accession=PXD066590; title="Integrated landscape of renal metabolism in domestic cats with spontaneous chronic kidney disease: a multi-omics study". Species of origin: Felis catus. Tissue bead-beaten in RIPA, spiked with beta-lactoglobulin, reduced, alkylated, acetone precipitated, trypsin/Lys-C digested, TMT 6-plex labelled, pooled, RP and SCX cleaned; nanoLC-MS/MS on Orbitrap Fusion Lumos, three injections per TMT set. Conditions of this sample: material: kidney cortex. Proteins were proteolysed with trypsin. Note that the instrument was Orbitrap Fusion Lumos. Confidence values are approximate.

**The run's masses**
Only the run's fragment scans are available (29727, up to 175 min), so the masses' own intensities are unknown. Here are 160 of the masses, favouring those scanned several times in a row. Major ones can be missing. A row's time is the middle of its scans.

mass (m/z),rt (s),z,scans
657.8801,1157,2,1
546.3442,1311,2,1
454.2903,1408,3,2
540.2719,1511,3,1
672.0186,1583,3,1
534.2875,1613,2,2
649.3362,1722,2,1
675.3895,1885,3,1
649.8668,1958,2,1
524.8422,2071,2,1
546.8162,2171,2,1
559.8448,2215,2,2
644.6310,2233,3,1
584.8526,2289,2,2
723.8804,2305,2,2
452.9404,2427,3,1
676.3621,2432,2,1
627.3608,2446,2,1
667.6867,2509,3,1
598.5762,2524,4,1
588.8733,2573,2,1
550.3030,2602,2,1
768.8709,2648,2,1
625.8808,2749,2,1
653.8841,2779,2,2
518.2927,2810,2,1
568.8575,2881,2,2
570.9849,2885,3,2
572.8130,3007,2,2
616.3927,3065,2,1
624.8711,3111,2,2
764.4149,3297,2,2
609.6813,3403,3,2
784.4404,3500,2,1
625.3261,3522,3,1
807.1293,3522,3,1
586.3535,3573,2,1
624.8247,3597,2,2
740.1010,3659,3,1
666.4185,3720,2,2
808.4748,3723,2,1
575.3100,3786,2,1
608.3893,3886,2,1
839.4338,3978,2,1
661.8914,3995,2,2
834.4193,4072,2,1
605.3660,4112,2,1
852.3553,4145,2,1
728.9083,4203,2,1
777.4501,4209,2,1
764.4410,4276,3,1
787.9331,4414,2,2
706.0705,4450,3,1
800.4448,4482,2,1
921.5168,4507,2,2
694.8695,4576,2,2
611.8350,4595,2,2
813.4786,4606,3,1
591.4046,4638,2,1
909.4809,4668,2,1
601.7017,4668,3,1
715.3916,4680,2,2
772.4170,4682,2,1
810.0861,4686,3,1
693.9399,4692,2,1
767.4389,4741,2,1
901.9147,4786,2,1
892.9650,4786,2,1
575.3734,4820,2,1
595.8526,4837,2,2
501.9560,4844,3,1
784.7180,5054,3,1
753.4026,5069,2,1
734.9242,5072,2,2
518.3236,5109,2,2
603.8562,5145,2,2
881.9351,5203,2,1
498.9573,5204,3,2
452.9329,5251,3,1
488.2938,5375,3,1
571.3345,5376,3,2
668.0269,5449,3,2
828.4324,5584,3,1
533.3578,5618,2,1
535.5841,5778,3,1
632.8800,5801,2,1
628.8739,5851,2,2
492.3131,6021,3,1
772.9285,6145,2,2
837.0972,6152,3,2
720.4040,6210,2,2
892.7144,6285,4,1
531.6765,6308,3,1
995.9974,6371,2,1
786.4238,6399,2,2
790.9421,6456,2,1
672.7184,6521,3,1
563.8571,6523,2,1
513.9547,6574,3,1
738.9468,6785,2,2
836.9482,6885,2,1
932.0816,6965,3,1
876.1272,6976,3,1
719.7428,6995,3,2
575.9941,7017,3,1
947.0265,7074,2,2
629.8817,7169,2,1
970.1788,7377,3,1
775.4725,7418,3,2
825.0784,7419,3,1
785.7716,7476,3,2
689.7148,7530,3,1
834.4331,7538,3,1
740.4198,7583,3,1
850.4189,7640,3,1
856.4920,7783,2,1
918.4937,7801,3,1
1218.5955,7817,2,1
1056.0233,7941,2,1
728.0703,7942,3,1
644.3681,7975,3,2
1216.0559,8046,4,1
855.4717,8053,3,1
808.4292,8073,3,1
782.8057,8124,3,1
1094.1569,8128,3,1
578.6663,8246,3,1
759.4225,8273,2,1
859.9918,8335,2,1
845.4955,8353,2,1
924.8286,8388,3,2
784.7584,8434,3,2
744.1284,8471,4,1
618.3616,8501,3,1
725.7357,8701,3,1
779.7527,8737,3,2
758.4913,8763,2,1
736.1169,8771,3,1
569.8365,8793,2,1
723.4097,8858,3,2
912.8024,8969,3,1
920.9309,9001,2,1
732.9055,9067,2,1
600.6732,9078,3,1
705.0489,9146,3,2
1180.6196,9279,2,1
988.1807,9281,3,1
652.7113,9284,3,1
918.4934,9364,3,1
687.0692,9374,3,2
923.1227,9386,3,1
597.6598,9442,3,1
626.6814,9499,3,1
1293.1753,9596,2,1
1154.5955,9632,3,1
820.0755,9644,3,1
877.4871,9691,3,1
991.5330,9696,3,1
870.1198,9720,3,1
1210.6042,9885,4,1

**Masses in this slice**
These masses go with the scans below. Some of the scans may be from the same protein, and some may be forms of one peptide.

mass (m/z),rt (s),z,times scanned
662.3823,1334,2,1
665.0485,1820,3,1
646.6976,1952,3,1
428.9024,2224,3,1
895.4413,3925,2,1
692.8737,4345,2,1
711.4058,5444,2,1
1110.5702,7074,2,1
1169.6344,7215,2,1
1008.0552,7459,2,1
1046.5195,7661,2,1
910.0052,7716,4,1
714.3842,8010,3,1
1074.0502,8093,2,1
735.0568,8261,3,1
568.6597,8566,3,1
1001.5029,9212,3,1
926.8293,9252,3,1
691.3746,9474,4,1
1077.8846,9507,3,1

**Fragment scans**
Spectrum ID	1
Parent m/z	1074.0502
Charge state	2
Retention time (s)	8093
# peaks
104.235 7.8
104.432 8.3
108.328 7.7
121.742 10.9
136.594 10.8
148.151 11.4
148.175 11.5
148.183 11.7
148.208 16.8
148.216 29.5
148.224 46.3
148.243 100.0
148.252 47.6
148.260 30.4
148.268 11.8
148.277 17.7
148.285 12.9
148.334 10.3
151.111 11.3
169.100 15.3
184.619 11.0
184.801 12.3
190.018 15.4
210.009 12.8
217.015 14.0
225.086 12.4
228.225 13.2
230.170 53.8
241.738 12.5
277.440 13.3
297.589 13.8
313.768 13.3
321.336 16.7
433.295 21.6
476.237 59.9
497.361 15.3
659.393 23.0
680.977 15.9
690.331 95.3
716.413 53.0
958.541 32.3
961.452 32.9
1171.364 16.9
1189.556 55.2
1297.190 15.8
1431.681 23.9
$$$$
Top hit: [TMT6plex]-MDVDVGDIDIEGPEGK[TMT6plex], 90%
Source protein: PDZ domain-containing protein (AHNAK, A0ABI8ARC1)
Matched peaks:
690.33 b4
476.24 b2
1189.56 b9
230.17 tag ion
716.41 y5
961.45 b7
958.54 y7
1431.68 b11
659.39 y4
433.30 y2

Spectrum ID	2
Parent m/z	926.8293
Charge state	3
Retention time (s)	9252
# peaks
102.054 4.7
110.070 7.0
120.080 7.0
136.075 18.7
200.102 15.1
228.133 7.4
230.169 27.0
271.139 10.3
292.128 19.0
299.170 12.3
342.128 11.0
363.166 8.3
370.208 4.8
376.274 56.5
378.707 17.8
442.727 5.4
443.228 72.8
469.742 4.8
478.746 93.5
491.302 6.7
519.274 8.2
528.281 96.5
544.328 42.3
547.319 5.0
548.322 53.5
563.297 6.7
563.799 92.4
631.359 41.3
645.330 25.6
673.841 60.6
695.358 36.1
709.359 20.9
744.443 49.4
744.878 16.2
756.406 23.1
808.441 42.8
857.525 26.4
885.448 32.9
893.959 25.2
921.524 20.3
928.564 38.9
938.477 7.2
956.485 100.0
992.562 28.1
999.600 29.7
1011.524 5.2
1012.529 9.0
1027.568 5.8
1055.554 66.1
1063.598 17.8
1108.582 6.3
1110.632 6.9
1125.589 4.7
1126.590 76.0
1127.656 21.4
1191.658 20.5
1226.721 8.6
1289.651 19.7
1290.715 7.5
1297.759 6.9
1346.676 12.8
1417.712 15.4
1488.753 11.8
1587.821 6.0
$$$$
Top hit: [TMT6plex]-SINPDEAVAYGAAVQAAILM[Oxidation]GDK[TMT6plex], 99%
Source protein: Heat shock protein family A (Hsp70) member 1B (LOC105260573, A0ABI7Y0D6)
Matched peaks:
956.49 b7
1126.59 b9
1055.55 b8
376.27 y1
548.32 y3
744.44 y5-64
808.44 y5
544.33 b3
631.36 y4-64
928.56 y7-64
695.36 y4
885.45 b6
999.60 y8-64
992.56 y7
230.17 tag ion
857.53 y6-64
756.41 b5
1127.66 y9-64
1191.66 y9
921.52 y6
1289.65 b10
292.13 int. AYG
136.08 immonium Y
1063.60 y8
1417.71 b12
200.10 int. QA
1346.68 b11
299.17 int. AVQ
1488.75 b13
342.13 int. PDE
271.14 int. QAA
1226.72 y10-64
363.17 int. AYGA
1290.72 y10
228.13 int. IN
938.48 b7-18
1297.76 y11-64
491.30 y2
1108.58 b9-18
1587.82 b14
370.21 int. AAVQ
102.05 immonium E

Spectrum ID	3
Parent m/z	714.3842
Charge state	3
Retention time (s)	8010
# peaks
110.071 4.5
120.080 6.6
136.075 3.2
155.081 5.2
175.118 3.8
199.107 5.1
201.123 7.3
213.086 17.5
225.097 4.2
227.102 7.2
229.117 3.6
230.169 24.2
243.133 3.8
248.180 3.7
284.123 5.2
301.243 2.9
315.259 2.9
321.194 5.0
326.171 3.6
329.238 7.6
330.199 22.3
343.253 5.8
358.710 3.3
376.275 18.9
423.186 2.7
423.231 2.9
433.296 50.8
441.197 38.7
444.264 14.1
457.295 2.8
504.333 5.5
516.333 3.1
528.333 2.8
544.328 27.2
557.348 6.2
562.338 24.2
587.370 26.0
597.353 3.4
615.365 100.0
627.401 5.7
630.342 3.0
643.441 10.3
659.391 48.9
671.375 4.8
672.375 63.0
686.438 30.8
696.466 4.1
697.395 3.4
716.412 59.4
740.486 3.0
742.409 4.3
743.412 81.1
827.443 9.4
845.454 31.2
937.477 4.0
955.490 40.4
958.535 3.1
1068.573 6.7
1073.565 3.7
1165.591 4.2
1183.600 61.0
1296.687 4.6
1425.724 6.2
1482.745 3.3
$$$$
Top hit: [TMT6plex]-VDIDAPDLDIEGPEGK[TMT6plex], 99%
Source protein: PDZ domain-containing protein (AHNAK, A0ABI8ARC1)
Matched peaks:
743.41 b5
672.38 b4
1183.60 b9
716.41 y5
433.30 y2
659.39 y4
955.49 b7
441.20 int. PDLD
845.45 y6
544.33 y3-18
562.34 y3
230.17 tag ion
330.20 y4(2+)
376.28 y1
213.09 int. PD
444.26 b2
827.44 y6-18
329.24 b1
201.12 int. DI-28
227.10 int. PE
1068.57 b8
557.35 b3
1425.72 b11
155.08 int. GP
284.12 int. DAP
199.11 int. PE-28
321.19 y4-18(2+)
1296.69 b10
1165.59 b9-18
937.48 b7-18
243.13 int. IE
1073.57 y8
326.17 int. PDL
229.12 int. DI
358.71 y5(2+)
1482.75 b12
958.54 y7
301.24 a1
423.23 y6(2+)

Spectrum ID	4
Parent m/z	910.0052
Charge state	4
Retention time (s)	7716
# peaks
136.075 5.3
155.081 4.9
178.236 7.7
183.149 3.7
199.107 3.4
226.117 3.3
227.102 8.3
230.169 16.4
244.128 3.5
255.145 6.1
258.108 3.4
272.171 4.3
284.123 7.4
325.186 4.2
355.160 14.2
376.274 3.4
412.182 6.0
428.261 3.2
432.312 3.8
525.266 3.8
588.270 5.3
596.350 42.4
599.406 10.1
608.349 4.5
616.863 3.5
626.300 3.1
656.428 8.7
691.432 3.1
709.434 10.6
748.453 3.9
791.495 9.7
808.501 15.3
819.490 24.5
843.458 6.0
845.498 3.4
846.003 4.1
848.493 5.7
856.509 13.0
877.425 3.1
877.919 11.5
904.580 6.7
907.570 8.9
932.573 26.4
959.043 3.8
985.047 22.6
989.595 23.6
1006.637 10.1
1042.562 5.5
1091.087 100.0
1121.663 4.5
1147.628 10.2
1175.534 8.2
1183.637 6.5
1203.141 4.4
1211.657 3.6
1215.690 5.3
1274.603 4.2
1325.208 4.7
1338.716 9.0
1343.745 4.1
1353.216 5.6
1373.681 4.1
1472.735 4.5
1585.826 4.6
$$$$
Top hit: AAVK[TMT6plex]GYLGPEQLPDC[Carbamidomethyl]LK[TMT6plex]GC[Carbamidomethyl]DVVVIPAGVPR, 99%
Source protein: Malate dehydrogenase, mitochondrial (MDH2, K0J107)
Matched peaks:
1091.09 y18(2+)
596.35 y6
932.57 b7
819.49 b6
989.60 b8
985.05 y16(2+)
230.17 tag ion
808.50 y8
355.16 int. PEQ
709.43 y7
1147.63 y19(2+)
1006.64 y10
599.41 b4
791.50 a6
1338.72 y13
907.57 y9
656.43 b5
227.10 int. PE
284.12 int. GPE
904.58 a7
255.15 y2-17
843.46 int. PDC[Carbamidomethyl]LK[TMT6plex]
412.18 int. GPEQ
848.49 y14(2+)
1353.22 y23(2+)
1042.56 y17(2+)
136.08 immonium Y
1215.69 b10
155.08 int. GP
608.35 b10(2+)
1121.66 y11
1203.14 y20-17(2+)
272.17 y2
325.19 int. PAGV
1343.75 b11
1211.66 y20(2+)
258.11 int. EQ
199.11 int. PE-28
226.12 int. PAG
428.26 y4
691.43 int. K[TMT6plex]GYL

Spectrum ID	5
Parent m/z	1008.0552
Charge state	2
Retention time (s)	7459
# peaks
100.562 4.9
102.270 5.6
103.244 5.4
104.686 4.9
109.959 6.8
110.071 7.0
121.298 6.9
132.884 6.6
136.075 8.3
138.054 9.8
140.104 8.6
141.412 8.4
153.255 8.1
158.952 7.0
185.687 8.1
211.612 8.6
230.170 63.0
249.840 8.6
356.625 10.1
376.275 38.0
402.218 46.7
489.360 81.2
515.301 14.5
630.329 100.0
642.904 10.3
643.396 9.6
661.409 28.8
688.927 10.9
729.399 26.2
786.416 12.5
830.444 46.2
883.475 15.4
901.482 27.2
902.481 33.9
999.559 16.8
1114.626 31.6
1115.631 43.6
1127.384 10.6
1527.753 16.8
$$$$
Top hit: [TMT6plex]-GDLDVTAPNLEGDLK[TMT6plex], 99%
Source protein: PDZ domain-containing protein (AHNAK, A0ABI8ARC1)
Matched peaks:
630.33 b4
489.36 y2
230.17 tag ion
402.22 b2
830.44 b6
1115.63 y8+i
376.28 y1
1114.63 y8
661.41 y4
901.48 b7
729.40 b5
883.48 b7-18
515.30 b3
643.40 y4-18

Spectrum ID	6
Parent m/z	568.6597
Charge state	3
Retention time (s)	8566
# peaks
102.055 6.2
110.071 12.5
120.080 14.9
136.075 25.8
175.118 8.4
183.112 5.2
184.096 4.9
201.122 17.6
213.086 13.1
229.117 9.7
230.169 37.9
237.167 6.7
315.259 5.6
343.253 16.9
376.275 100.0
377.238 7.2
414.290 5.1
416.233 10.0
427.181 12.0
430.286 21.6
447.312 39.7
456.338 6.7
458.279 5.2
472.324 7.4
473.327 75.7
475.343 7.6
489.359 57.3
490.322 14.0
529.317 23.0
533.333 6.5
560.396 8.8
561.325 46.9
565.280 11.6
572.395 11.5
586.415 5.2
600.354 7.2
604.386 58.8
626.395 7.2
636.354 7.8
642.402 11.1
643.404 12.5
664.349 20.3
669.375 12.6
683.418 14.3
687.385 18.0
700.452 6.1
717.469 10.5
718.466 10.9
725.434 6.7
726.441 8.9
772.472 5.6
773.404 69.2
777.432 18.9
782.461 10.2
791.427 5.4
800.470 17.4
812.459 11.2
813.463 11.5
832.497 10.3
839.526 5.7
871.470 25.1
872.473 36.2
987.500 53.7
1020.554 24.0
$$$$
Top hit: [TMT6plex]-ISMPDVDLDLK[TMT6plex], 99%
Source protein: PDZ domain-containing protein (AHNAK, A0ABI8ARC1)
Matched peaks:
376.28 y1
773.40 b5
604.39 y3
489.36 y2
987.50 b7
561.33 b3
230.17 tag ion
872.47 b6
430.29 b2
201.12 int. DL-28
343.25 b1
213.09 int. PD
427.18 int. PDVD
717.47 y4
832.50 y5
229.12 int. DL
533.33 a3
315.26 a1
Probable second peptide in the scan: [TMT6plex]-DALASIYGVIPK[TMT6plex], 3+, precursor 569.01. Ions: b2 416.23, y2 473.33, b3 529.32, y3 586.42, b4 600.35, b5 687.39, b6 800.47, b8 1020.55

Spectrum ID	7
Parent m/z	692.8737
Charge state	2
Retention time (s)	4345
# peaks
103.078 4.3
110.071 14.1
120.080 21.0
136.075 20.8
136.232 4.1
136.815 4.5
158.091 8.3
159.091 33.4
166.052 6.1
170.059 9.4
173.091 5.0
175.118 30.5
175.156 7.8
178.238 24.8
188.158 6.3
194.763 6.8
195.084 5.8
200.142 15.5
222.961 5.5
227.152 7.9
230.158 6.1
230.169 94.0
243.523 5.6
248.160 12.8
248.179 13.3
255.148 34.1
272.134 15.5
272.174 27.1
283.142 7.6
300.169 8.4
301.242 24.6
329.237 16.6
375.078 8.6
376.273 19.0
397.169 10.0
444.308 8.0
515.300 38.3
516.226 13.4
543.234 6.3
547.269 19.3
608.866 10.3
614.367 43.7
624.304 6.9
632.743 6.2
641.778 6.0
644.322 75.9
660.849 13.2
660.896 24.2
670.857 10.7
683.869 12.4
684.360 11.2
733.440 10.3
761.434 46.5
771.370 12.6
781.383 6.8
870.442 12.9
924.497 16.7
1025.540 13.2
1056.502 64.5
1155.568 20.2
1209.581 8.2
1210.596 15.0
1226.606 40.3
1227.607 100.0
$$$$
Top hit: [TMT6plex]-VGEVFYTANR, 99%
Source protein: Choline transporter-like protein (SLC44A4, A0ABI7YI04)
Matched peaks:
230.17 tag ion
1056.50 y9
761.43 b5
614.37 b4
515.30 b3
175.12 y1
301.24 a1
120.08 immonium F
136.08 immonium Y
924.50 b6
329.24 b1
272.13 y2-17
1025.54 b7
870.44 y7
771.37 y6
683.87 prec-18(2+)
684.36 prec-17(2+)
733.44 a5
158.09 y1-17
624.30 y5

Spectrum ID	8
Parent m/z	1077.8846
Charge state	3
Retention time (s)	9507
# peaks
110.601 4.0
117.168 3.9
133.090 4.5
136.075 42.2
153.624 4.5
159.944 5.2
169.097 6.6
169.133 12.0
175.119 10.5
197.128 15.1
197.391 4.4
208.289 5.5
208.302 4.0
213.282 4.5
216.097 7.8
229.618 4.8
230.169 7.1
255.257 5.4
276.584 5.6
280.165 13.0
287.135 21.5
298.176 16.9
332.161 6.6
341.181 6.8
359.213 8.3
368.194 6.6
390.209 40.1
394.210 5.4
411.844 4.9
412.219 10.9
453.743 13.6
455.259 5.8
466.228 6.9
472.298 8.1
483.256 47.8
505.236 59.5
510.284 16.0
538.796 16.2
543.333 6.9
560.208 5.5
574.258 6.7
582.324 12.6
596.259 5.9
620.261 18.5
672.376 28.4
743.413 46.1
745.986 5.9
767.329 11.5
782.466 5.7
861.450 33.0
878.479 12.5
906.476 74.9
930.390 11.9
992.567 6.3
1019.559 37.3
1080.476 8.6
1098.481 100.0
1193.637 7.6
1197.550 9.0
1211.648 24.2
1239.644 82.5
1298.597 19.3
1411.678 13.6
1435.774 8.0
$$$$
Top hit: [TMT6plex]-EIAEAYLGYPVTNAVITVPAYFN[Deamidated]DSQR, 99%
Source protein: Heat shock protein family A (Hsp70) member 1B (LOC105260573, A0ABI7Y0D6)
Matched peaks:
1098.48 y9
1239.64 b9
906.48 b6
505.24 y4
483.26 int. PVTNA
743.41 b5
136.08 immonium Y
390.21 y3
1019.56 b7
672.38 b4
1211.65 a9
287.14 int. TNA
1298.60 y11
620.26 y5
298.18 int. PVT
197.13 int. PV
1411.68 y12
280.17 int. PVT-18
582.32 int. PVTNAV
878.48 a6
169.13 int. PV-28
930.39 y7
767.33 y6
412.22 int. PVTN
175.12 y1
1197.55 y10
1080.48 y9-18
359.21 b1
472.30 b2
1435.77 b11
216.10 int. TN
230.17 tag ion
543.33 b3
332.16 int. PAY
169.10 int. PA

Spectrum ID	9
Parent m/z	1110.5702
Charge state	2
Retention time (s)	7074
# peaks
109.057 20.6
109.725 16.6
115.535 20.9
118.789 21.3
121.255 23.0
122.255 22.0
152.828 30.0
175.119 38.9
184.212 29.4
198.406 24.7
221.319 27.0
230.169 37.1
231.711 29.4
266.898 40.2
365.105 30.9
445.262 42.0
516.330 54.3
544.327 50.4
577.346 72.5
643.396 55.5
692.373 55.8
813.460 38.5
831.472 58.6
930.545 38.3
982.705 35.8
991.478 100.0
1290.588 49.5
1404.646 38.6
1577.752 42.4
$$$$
Top hit: [TMT6plex]-GTGVVTSVPSDSPDDFAALR, 90%
Source protein: leucine--tRNA ligase (LARS1, A0ABI7Y1U2)
Matched peaks:
991.48 y9
577.35 y5
831.47 b7
692.37 y6
643.40 b5
516.33 a4
544.33 b4
1290.59 y12
1577.75 y15
445.26 b3
175.12 y1
813.46 b7-18
930.55 b8
230.17 tag ion

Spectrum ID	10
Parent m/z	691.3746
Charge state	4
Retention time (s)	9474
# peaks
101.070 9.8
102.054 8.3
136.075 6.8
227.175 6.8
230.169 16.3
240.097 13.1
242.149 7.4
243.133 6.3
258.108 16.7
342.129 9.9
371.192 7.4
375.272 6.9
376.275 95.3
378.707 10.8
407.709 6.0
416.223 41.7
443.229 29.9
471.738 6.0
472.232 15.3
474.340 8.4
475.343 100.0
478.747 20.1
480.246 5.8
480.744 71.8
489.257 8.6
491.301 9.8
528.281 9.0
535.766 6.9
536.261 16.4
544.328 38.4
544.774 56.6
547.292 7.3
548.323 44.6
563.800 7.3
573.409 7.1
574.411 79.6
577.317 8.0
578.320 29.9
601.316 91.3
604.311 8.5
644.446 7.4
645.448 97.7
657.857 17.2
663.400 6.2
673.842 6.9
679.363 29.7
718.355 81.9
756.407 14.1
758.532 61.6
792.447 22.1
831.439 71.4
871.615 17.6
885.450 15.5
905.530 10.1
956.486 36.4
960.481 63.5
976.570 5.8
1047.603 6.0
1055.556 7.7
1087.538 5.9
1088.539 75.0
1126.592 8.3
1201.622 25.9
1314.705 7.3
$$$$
Compared with scan 2, the neutral mass is about 16.00 Da lighter. Shared peaks include that scan's b5, b6, b7, b8, b9, y1, y2 and y3. Shifted by that mass: that scan's y4 to 679.36, y5 to 792.45, y6 to 905.53, y7 to 976.57, y8 to 1047.60.
Top hit: [TMT6plex]-SINPDEAVAYGAAVQAAILMGDK[TMT6plex], 99%
Source protein: Heat shock protein family A (Hsp70) member 1B (LOC105260573, A0ABI7Y0D6)
Matched peaks:
376.28 y1
548.32 y3
544.33 b3
956.49 b7
679.36 y4
792.45 y5
230.17 tag ion
885.45 b6
756.41 b5
905.53 y6
342.13 int. PDE
101.07 immonium Q
491.30 y2
102.05 immonium E
1126.59 b9
1055.56 b8
242.15 int. AVA
371.19 int. EAVA
136.08 immonium Y
1047.60 y8
976.57 y7
Probable second peptide in the scan: [TMT6plex]-ETSGNLEQLLLAVVK[TMT6plex], 3+, precursor 691.42. Ions: y2 475.34, b3 547.29, y3 574.41, b4 604.31, y4 645.45, b5 718.36, y5 758.53, b6 831.44, y6 871.62, b7 960.48, b8 1088.54, b9 1201.62, b10 1314.71

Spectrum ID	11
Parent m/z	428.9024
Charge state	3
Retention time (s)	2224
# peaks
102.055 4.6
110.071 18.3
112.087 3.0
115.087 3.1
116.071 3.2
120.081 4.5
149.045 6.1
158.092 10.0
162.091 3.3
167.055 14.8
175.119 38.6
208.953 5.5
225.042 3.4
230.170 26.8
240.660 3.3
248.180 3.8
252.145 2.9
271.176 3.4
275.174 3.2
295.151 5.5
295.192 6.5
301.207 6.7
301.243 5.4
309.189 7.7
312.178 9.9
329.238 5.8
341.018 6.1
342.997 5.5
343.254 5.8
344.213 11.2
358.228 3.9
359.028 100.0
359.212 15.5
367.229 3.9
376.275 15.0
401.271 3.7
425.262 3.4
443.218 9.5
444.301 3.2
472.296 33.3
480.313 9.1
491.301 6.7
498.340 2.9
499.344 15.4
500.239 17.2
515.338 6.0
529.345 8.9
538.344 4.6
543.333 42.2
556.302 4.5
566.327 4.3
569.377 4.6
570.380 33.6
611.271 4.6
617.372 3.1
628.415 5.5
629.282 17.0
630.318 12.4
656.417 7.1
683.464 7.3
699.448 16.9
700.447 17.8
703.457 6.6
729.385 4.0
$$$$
Top hit: [TMT6plex]-ELAIEGMHR, 99%
Source protein: leucine--tRNA ligase (LARS1, A0ABI7Y1U2)
Matched peaks:
543.33 b3
175.12 y1
472.30 b2
230.17 tag ion
110.07 immonium H
500.24 y4
629.28 y5
359.21 b1
158.09 y1-17
312.18 y2
443.22 y3
656.42 b4
515.34 a3
295.15 y2-17
611.27 y5-18
102.06 immonium E
444.30 a2
112.09 immonium R-17

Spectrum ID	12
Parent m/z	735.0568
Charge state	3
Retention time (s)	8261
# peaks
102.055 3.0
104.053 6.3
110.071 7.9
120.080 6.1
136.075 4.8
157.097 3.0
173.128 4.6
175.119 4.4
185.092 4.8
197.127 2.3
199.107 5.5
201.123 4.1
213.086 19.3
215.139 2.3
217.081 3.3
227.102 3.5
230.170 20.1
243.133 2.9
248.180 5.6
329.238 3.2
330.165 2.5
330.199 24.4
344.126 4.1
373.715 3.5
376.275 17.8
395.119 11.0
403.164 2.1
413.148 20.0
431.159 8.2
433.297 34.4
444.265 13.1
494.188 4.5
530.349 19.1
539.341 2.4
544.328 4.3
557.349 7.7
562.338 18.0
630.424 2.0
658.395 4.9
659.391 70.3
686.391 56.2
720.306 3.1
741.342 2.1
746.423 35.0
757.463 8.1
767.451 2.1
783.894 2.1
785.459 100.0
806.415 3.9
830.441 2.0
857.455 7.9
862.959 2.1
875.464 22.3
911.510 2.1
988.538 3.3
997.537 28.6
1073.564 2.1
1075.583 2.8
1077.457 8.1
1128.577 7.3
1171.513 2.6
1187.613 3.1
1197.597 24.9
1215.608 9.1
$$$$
Top hit: [TMT6plex]-VDIEVPDMSIESPEGK[TMT6plex], 99%
Source protein: PDZ domain-containing protein (AHNAK, A0ABI8ARC1)
Matched peaks:
785.46 b5
659.39 y4
686.39 b4
746.42 y5
433.30 y2
997.54 b7
1197.60 b9-18
330.20 y4(2+)
875.46 y6
230.17 tag ion
213.09 int. PD
562.34 y3
376.28 y1
444.27 b2
1215.61 b9
431.16 int. PDMS
757.46 a5
857.46 y6-18
557.35 b3
1128.58 b8
104.05 immonium M
199.11 int. PE-28
658.40 a4
185.09 int. SP
173.13 int. SI-28
544.33 y3-18
344.13 int. PDM
201.12 int. SI
227.10 int. PE
373.72 y5(2+)
217.08 int. ES
329.24 b1
1187.61 a9
102.06 immonium E
157.10 int. SP-28
243.13 int. IE
1075.58 y8
330.17 int. SIE
539.34 b3-18
215.14 int. IE-28
197.13 int. VP
767.45 b5-18

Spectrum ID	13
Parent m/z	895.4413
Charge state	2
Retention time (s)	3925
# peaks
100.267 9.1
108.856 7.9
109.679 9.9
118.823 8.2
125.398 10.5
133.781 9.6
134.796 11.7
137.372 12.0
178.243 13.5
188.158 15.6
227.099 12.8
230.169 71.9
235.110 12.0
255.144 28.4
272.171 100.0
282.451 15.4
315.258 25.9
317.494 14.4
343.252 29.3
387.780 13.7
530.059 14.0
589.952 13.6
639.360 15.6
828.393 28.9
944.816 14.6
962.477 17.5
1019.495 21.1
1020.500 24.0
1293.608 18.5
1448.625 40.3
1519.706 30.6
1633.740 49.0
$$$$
Top hit: [TMT6plex]-ITC[Carbamidomethyl]TQEGWSPEPR, 90%
Source protein: Sushi domain-containing protein (F13B, A0ABI7W620)
Matched peaks:
272.17 y2
230.17 tag ion
343.25 b1
828.39 y7
255.14 y2-17
315.26 a1
1020.50 b7+i
1019.50 b7
962.48 b6

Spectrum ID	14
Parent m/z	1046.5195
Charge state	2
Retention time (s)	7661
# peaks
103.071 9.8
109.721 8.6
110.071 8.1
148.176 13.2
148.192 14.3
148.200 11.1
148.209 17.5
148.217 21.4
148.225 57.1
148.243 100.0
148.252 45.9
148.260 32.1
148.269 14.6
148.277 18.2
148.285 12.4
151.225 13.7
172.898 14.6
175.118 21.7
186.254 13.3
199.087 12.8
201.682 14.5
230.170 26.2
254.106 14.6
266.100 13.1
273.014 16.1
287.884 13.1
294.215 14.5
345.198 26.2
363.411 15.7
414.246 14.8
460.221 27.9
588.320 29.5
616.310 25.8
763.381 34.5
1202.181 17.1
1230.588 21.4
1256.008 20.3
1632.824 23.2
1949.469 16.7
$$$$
Top hit: [TMT6plex]-DDGVFVQEVMQNSPAAR, 90%
Source protein: PDZ domain-containing protein (AHNAK, A0ABI8ARC1)
Matched peaks:
763.38 b5
588.32 a4
460.22 b2
345.20 b1
230.17 tag ion
616.31 b4
1632.82 y15
175.12 y1
1230.59 y11
414.25 y4

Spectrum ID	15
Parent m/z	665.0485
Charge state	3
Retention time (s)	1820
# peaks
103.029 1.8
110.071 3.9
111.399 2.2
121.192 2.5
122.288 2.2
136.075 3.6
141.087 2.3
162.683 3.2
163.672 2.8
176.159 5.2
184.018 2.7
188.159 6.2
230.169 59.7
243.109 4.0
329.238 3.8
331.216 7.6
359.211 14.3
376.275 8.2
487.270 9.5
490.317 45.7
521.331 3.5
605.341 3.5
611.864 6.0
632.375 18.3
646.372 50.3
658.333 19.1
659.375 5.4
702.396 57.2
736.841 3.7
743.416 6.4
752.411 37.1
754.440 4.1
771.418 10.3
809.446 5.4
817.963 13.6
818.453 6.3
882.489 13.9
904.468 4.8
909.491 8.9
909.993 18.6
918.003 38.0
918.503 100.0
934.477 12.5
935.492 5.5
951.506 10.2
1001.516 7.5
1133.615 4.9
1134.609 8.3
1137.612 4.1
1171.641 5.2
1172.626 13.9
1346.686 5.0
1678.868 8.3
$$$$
Top hit: [TMT6plex]-EQGNIYK[TMT6plex]PN[Deamidated]NK[TMT6plex], 99%
Source protein: Caveolin-1 (CAV1, A0M8S7)
Matched peaks:
230.17 tag ion
702.40 y4
646.37 b7(2+)
490.32 y2
752.41 b9(2+)
658.33 b4
359.21 b1
817.96 y10(2+)
934.48 b6
771.42 b5
487.27 b2
376.28 y1
331.22 a1
611.86 y6(2+)
659.38 prec-17(3+)
136.08 immonium Y
605.34 y3

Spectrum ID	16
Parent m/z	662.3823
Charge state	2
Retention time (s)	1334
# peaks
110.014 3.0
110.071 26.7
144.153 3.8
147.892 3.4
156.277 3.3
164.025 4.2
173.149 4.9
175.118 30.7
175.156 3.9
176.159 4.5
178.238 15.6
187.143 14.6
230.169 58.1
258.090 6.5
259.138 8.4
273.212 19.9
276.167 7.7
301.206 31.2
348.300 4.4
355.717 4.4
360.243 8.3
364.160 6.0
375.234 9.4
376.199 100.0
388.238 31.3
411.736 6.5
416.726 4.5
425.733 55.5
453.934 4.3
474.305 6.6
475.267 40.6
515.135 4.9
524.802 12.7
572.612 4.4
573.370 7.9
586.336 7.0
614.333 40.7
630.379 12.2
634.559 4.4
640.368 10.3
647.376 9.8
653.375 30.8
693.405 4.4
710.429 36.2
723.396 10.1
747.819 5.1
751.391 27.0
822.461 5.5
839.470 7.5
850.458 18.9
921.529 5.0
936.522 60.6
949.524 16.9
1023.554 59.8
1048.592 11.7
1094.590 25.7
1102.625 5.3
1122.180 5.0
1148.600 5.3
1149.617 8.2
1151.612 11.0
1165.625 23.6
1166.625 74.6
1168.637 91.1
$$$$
Top hit: [TMT6plex]-ASPEHVVVTR, 99%
Source protein: Inter-alpha-trypsin inhibitor heavy chain 4 (ITIH4, A0ABI7XZM6)
Matched peaks:
376.20 b5(2+)
936.52 y8
1023.55 y9
230.17 tag ion
425.73 b6(2+)
614.33 b4
475.27 b7(2+)
710.43 y6
388.24 b2
301.21 b1
653.38 prec-18(2+)
175.12 y1
751.39 b5
110.07 immonium H
273.21 a1
850.46 b6
949.52 b7
524.80 b8(2+)
1048.59 b8
723.40 a5
375.23 y3
259.14 y2-17
360.24 a2
573.37 y5
276.17 y2
839.47 y7
586.34 a4
474.31 y4
364.16 int. PEH
822.46 a6
921.53 a7
416.73 b6-18(2+)
355.72 y6(2+)
693.41 y6-17

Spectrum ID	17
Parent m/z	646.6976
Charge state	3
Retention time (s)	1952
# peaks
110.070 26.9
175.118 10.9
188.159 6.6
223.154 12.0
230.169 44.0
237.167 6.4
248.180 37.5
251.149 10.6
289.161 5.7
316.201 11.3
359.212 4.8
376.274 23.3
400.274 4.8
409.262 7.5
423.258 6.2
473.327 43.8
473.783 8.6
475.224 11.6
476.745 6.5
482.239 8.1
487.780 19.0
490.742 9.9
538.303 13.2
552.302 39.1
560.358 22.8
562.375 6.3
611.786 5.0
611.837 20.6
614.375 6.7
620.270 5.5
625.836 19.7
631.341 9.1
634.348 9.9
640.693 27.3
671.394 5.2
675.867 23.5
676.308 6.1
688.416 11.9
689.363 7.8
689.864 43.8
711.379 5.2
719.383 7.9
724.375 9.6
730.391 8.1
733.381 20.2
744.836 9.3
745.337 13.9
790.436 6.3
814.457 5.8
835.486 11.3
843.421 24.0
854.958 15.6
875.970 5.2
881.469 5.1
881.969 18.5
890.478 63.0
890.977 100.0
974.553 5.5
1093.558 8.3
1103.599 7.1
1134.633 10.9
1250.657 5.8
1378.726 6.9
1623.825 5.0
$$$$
Top hit: [TMT6plex]-EK[TMT6plex]EEEFQSPK[TMT6plex], 99%
Source protein: Inter-alpha-trypsin inhibitor heavy chain 4 (ITIH4, A0ABI7XZM6)
Matched peaks:
230.17 tag ion
473.33 y2
689.86 b7(2+)
552.30 b5(2+)
640.69 prec-18(3+)
376.27 y1
560.36 y3
733.38 b8(2+)
625.84 b6(2+)
487.78 b4(2+)
688.42 y4
835.49 y5
724.38 b8-18(2+)
1103.60 b5
1378.73 b7
237.17 y2(2+)
790.44 y9(2+)
423.26 b3(2+)
1250.66 b6
974.55 b4
671.39 y4-17
359.21 b1

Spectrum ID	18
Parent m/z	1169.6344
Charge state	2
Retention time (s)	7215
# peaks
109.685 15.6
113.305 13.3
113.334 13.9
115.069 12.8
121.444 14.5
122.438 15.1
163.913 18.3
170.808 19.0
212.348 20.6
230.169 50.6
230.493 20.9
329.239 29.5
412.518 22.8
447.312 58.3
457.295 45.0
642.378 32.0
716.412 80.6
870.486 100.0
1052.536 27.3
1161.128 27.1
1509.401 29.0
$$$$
Top hit: [TMT6plex]-VQANLDAPDINIEGPDAK[TMT6plex], 90%
Source protein: PDZ domain-containing protein (AHNAK, A0ABI8ARC1)
Matched peaks:
870.49 b6
716.41 y5
447.31 y2
230.17 tag ion
457.30 b2
642.38 b4
329.24 b1
1161.13 prec-17(2+)

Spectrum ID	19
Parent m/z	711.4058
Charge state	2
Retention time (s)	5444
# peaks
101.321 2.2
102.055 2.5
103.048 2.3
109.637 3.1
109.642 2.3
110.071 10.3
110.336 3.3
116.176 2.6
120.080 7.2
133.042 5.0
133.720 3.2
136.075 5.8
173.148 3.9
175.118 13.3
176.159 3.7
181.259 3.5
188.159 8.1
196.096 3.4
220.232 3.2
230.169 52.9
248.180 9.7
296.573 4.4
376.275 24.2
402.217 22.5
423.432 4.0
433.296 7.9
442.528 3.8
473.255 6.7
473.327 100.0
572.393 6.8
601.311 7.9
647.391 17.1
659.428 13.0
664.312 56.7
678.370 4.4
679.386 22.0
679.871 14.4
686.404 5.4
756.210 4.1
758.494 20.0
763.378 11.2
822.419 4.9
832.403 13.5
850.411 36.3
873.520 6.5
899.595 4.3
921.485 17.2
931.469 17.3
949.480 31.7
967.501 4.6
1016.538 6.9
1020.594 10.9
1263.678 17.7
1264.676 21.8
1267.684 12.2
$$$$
Top hit: [TMT6plex]-GDFDVSVPK[TMT6plex], 99%
Source protein: PDZ domain-containing protein (AHNAK, A0ABI8ARC1)
Matched peaks:
473.33 y2
664.31 b4
230.17 tag ion
850.41 b6
949.48 b7
376.28 y1
402.22 b2
758.49 y5
931.47 b7-18
921.49 a7
832.40 b6-18
659.43 y4
763.38 b5
1020.59 y7
120.08 immonium F
572.39 y3
873.52 y6
822.42 a6

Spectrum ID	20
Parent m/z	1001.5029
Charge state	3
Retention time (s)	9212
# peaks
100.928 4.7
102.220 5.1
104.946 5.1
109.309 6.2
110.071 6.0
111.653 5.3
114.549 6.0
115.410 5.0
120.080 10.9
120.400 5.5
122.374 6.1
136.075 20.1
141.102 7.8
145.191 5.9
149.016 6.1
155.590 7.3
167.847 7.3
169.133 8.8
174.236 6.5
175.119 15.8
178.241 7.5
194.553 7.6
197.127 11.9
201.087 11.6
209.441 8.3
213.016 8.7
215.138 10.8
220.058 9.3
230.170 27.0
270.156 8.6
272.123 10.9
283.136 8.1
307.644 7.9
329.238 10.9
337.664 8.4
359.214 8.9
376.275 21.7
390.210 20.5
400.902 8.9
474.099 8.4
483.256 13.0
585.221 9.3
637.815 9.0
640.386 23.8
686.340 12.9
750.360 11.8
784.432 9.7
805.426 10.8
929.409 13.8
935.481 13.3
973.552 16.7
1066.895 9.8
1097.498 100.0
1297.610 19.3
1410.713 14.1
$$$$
Top hit: none found

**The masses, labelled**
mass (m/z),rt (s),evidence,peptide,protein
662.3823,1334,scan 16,[TMT6plex]-ASPEHVVVTR,ITIH4
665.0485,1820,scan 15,[TMT6plex]-EQGNIYK[TMT6plex]PN[Deamidated]NK[TMT6plex],CAV1
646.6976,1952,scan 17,[TMT6plex]-EK[TMT6plex]EEEFQSPK[TMT6plex],ITIH4
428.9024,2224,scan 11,[TMT6plex]-ELAIEGMHR,LARS1
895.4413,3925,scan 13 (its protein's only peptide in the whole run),[TMT6plex]-ITC[Carbamidomethyl]TQEGWSPEPR,F13B (rests on one peptide)
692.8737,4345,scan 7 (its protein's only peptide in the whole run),[TMT6plex]-VGEVFYTANR,SLC44A4 (rests on one peptide)
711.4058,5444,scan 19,[TMT6plex]-GDFDVSVPK[TMT6plex],AHNAK
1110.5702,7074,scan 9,[TMT6plex]-GTGVVTSVPSDSPDDFAALR,LARS1
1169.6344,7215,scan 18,[TMT6plex]-VQANLDAPDINIEGPDAK[TMT6plex],AHNAK
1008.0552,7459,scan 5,[TMT6plex]-GDLDVTAPNLEGDLK[TMT6plex],AHNAK
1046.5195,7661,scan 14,[TMT6plex]-DDGVFVQEVMQNSPAAR,AHNAK
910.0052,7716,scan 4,AAVK[TMT6plex]GYLGPEQLPDC[Carbamidomethyl]LK[TMT6plex]GC[Carbamidomethyl]DVVVIPAGVPR,MDH2
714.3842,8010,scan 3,[TMT6plex]-VDIDAPDLDIEGPEGK[TMT6plex],AHNAK
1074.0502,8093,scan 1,[TMT6plex]-MDVDVGDIDIEGPEGK[TMT6plex],AHNAK
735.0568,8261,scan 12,[TMT6plex]-VDIEVPDMSIESPEGK[TMT6plex],AHNAK
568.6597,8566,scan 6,[TMT6plex]-ISMPDVDLDLK[TMT6plex],AHNAK
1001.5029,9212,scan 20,no label,-
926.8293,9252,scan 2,[TMT6plex]-SINPDEAVAYGAAVQAAILM[Oxidation]GDK[TMT6plex],Heat shock protein family A (Hsp70) member 1B (A0ABI7Y0D6)
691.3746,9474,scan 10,[TMT6plex]-SINPDEAVAYGAAVQAAILMGDK[TMT6plex],Heat shock protein family A (Hsp70) member 1B (A0ABI7Y0D6)
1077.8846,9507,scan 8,[TMT6plex]-EIAEAYLGYPVTNAVITVPAYFN[Deamidated]DSQR,Heat shock protein family A (Hsp70) member 1B (A0ABI7Y0D6)

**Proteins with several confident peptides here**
- Scans 1, 3, 5, 6, 12, 14, 18 and 19: 8 peptides of PDZ domain-containing protein (AHNAK, A0ABI8ARC1). These scans cover residues 30-46, 1618-1633, 1746-1761, 2412-2427, 3418-3432, 4708-4718, 4724-4732 and 5023-5040 of its 5751 residues.
- Scans 2, 8 and 10: 2 peptides of Heat shock protein family A (Hsp70) member 1B (LOC105260573, A0ABI7Y0D6). These scans cover residues 129-155 and 362-384 of its 641 residues.
- Scans 9 and 11: 2 peptides of leucine--tRNA ligase (LARS1, A0ABI7Y1U2). These scans cover residues 385-404 and 837-845 of its 1176 residues.
- Scans 16 and 17: 2 peptides of Inter-alpha-trypsin inhibitor heavy chain 4 (ITIH4, A0ABI7XZM6). These scans cover residues 582-591 and 854-863 of its 988 residues.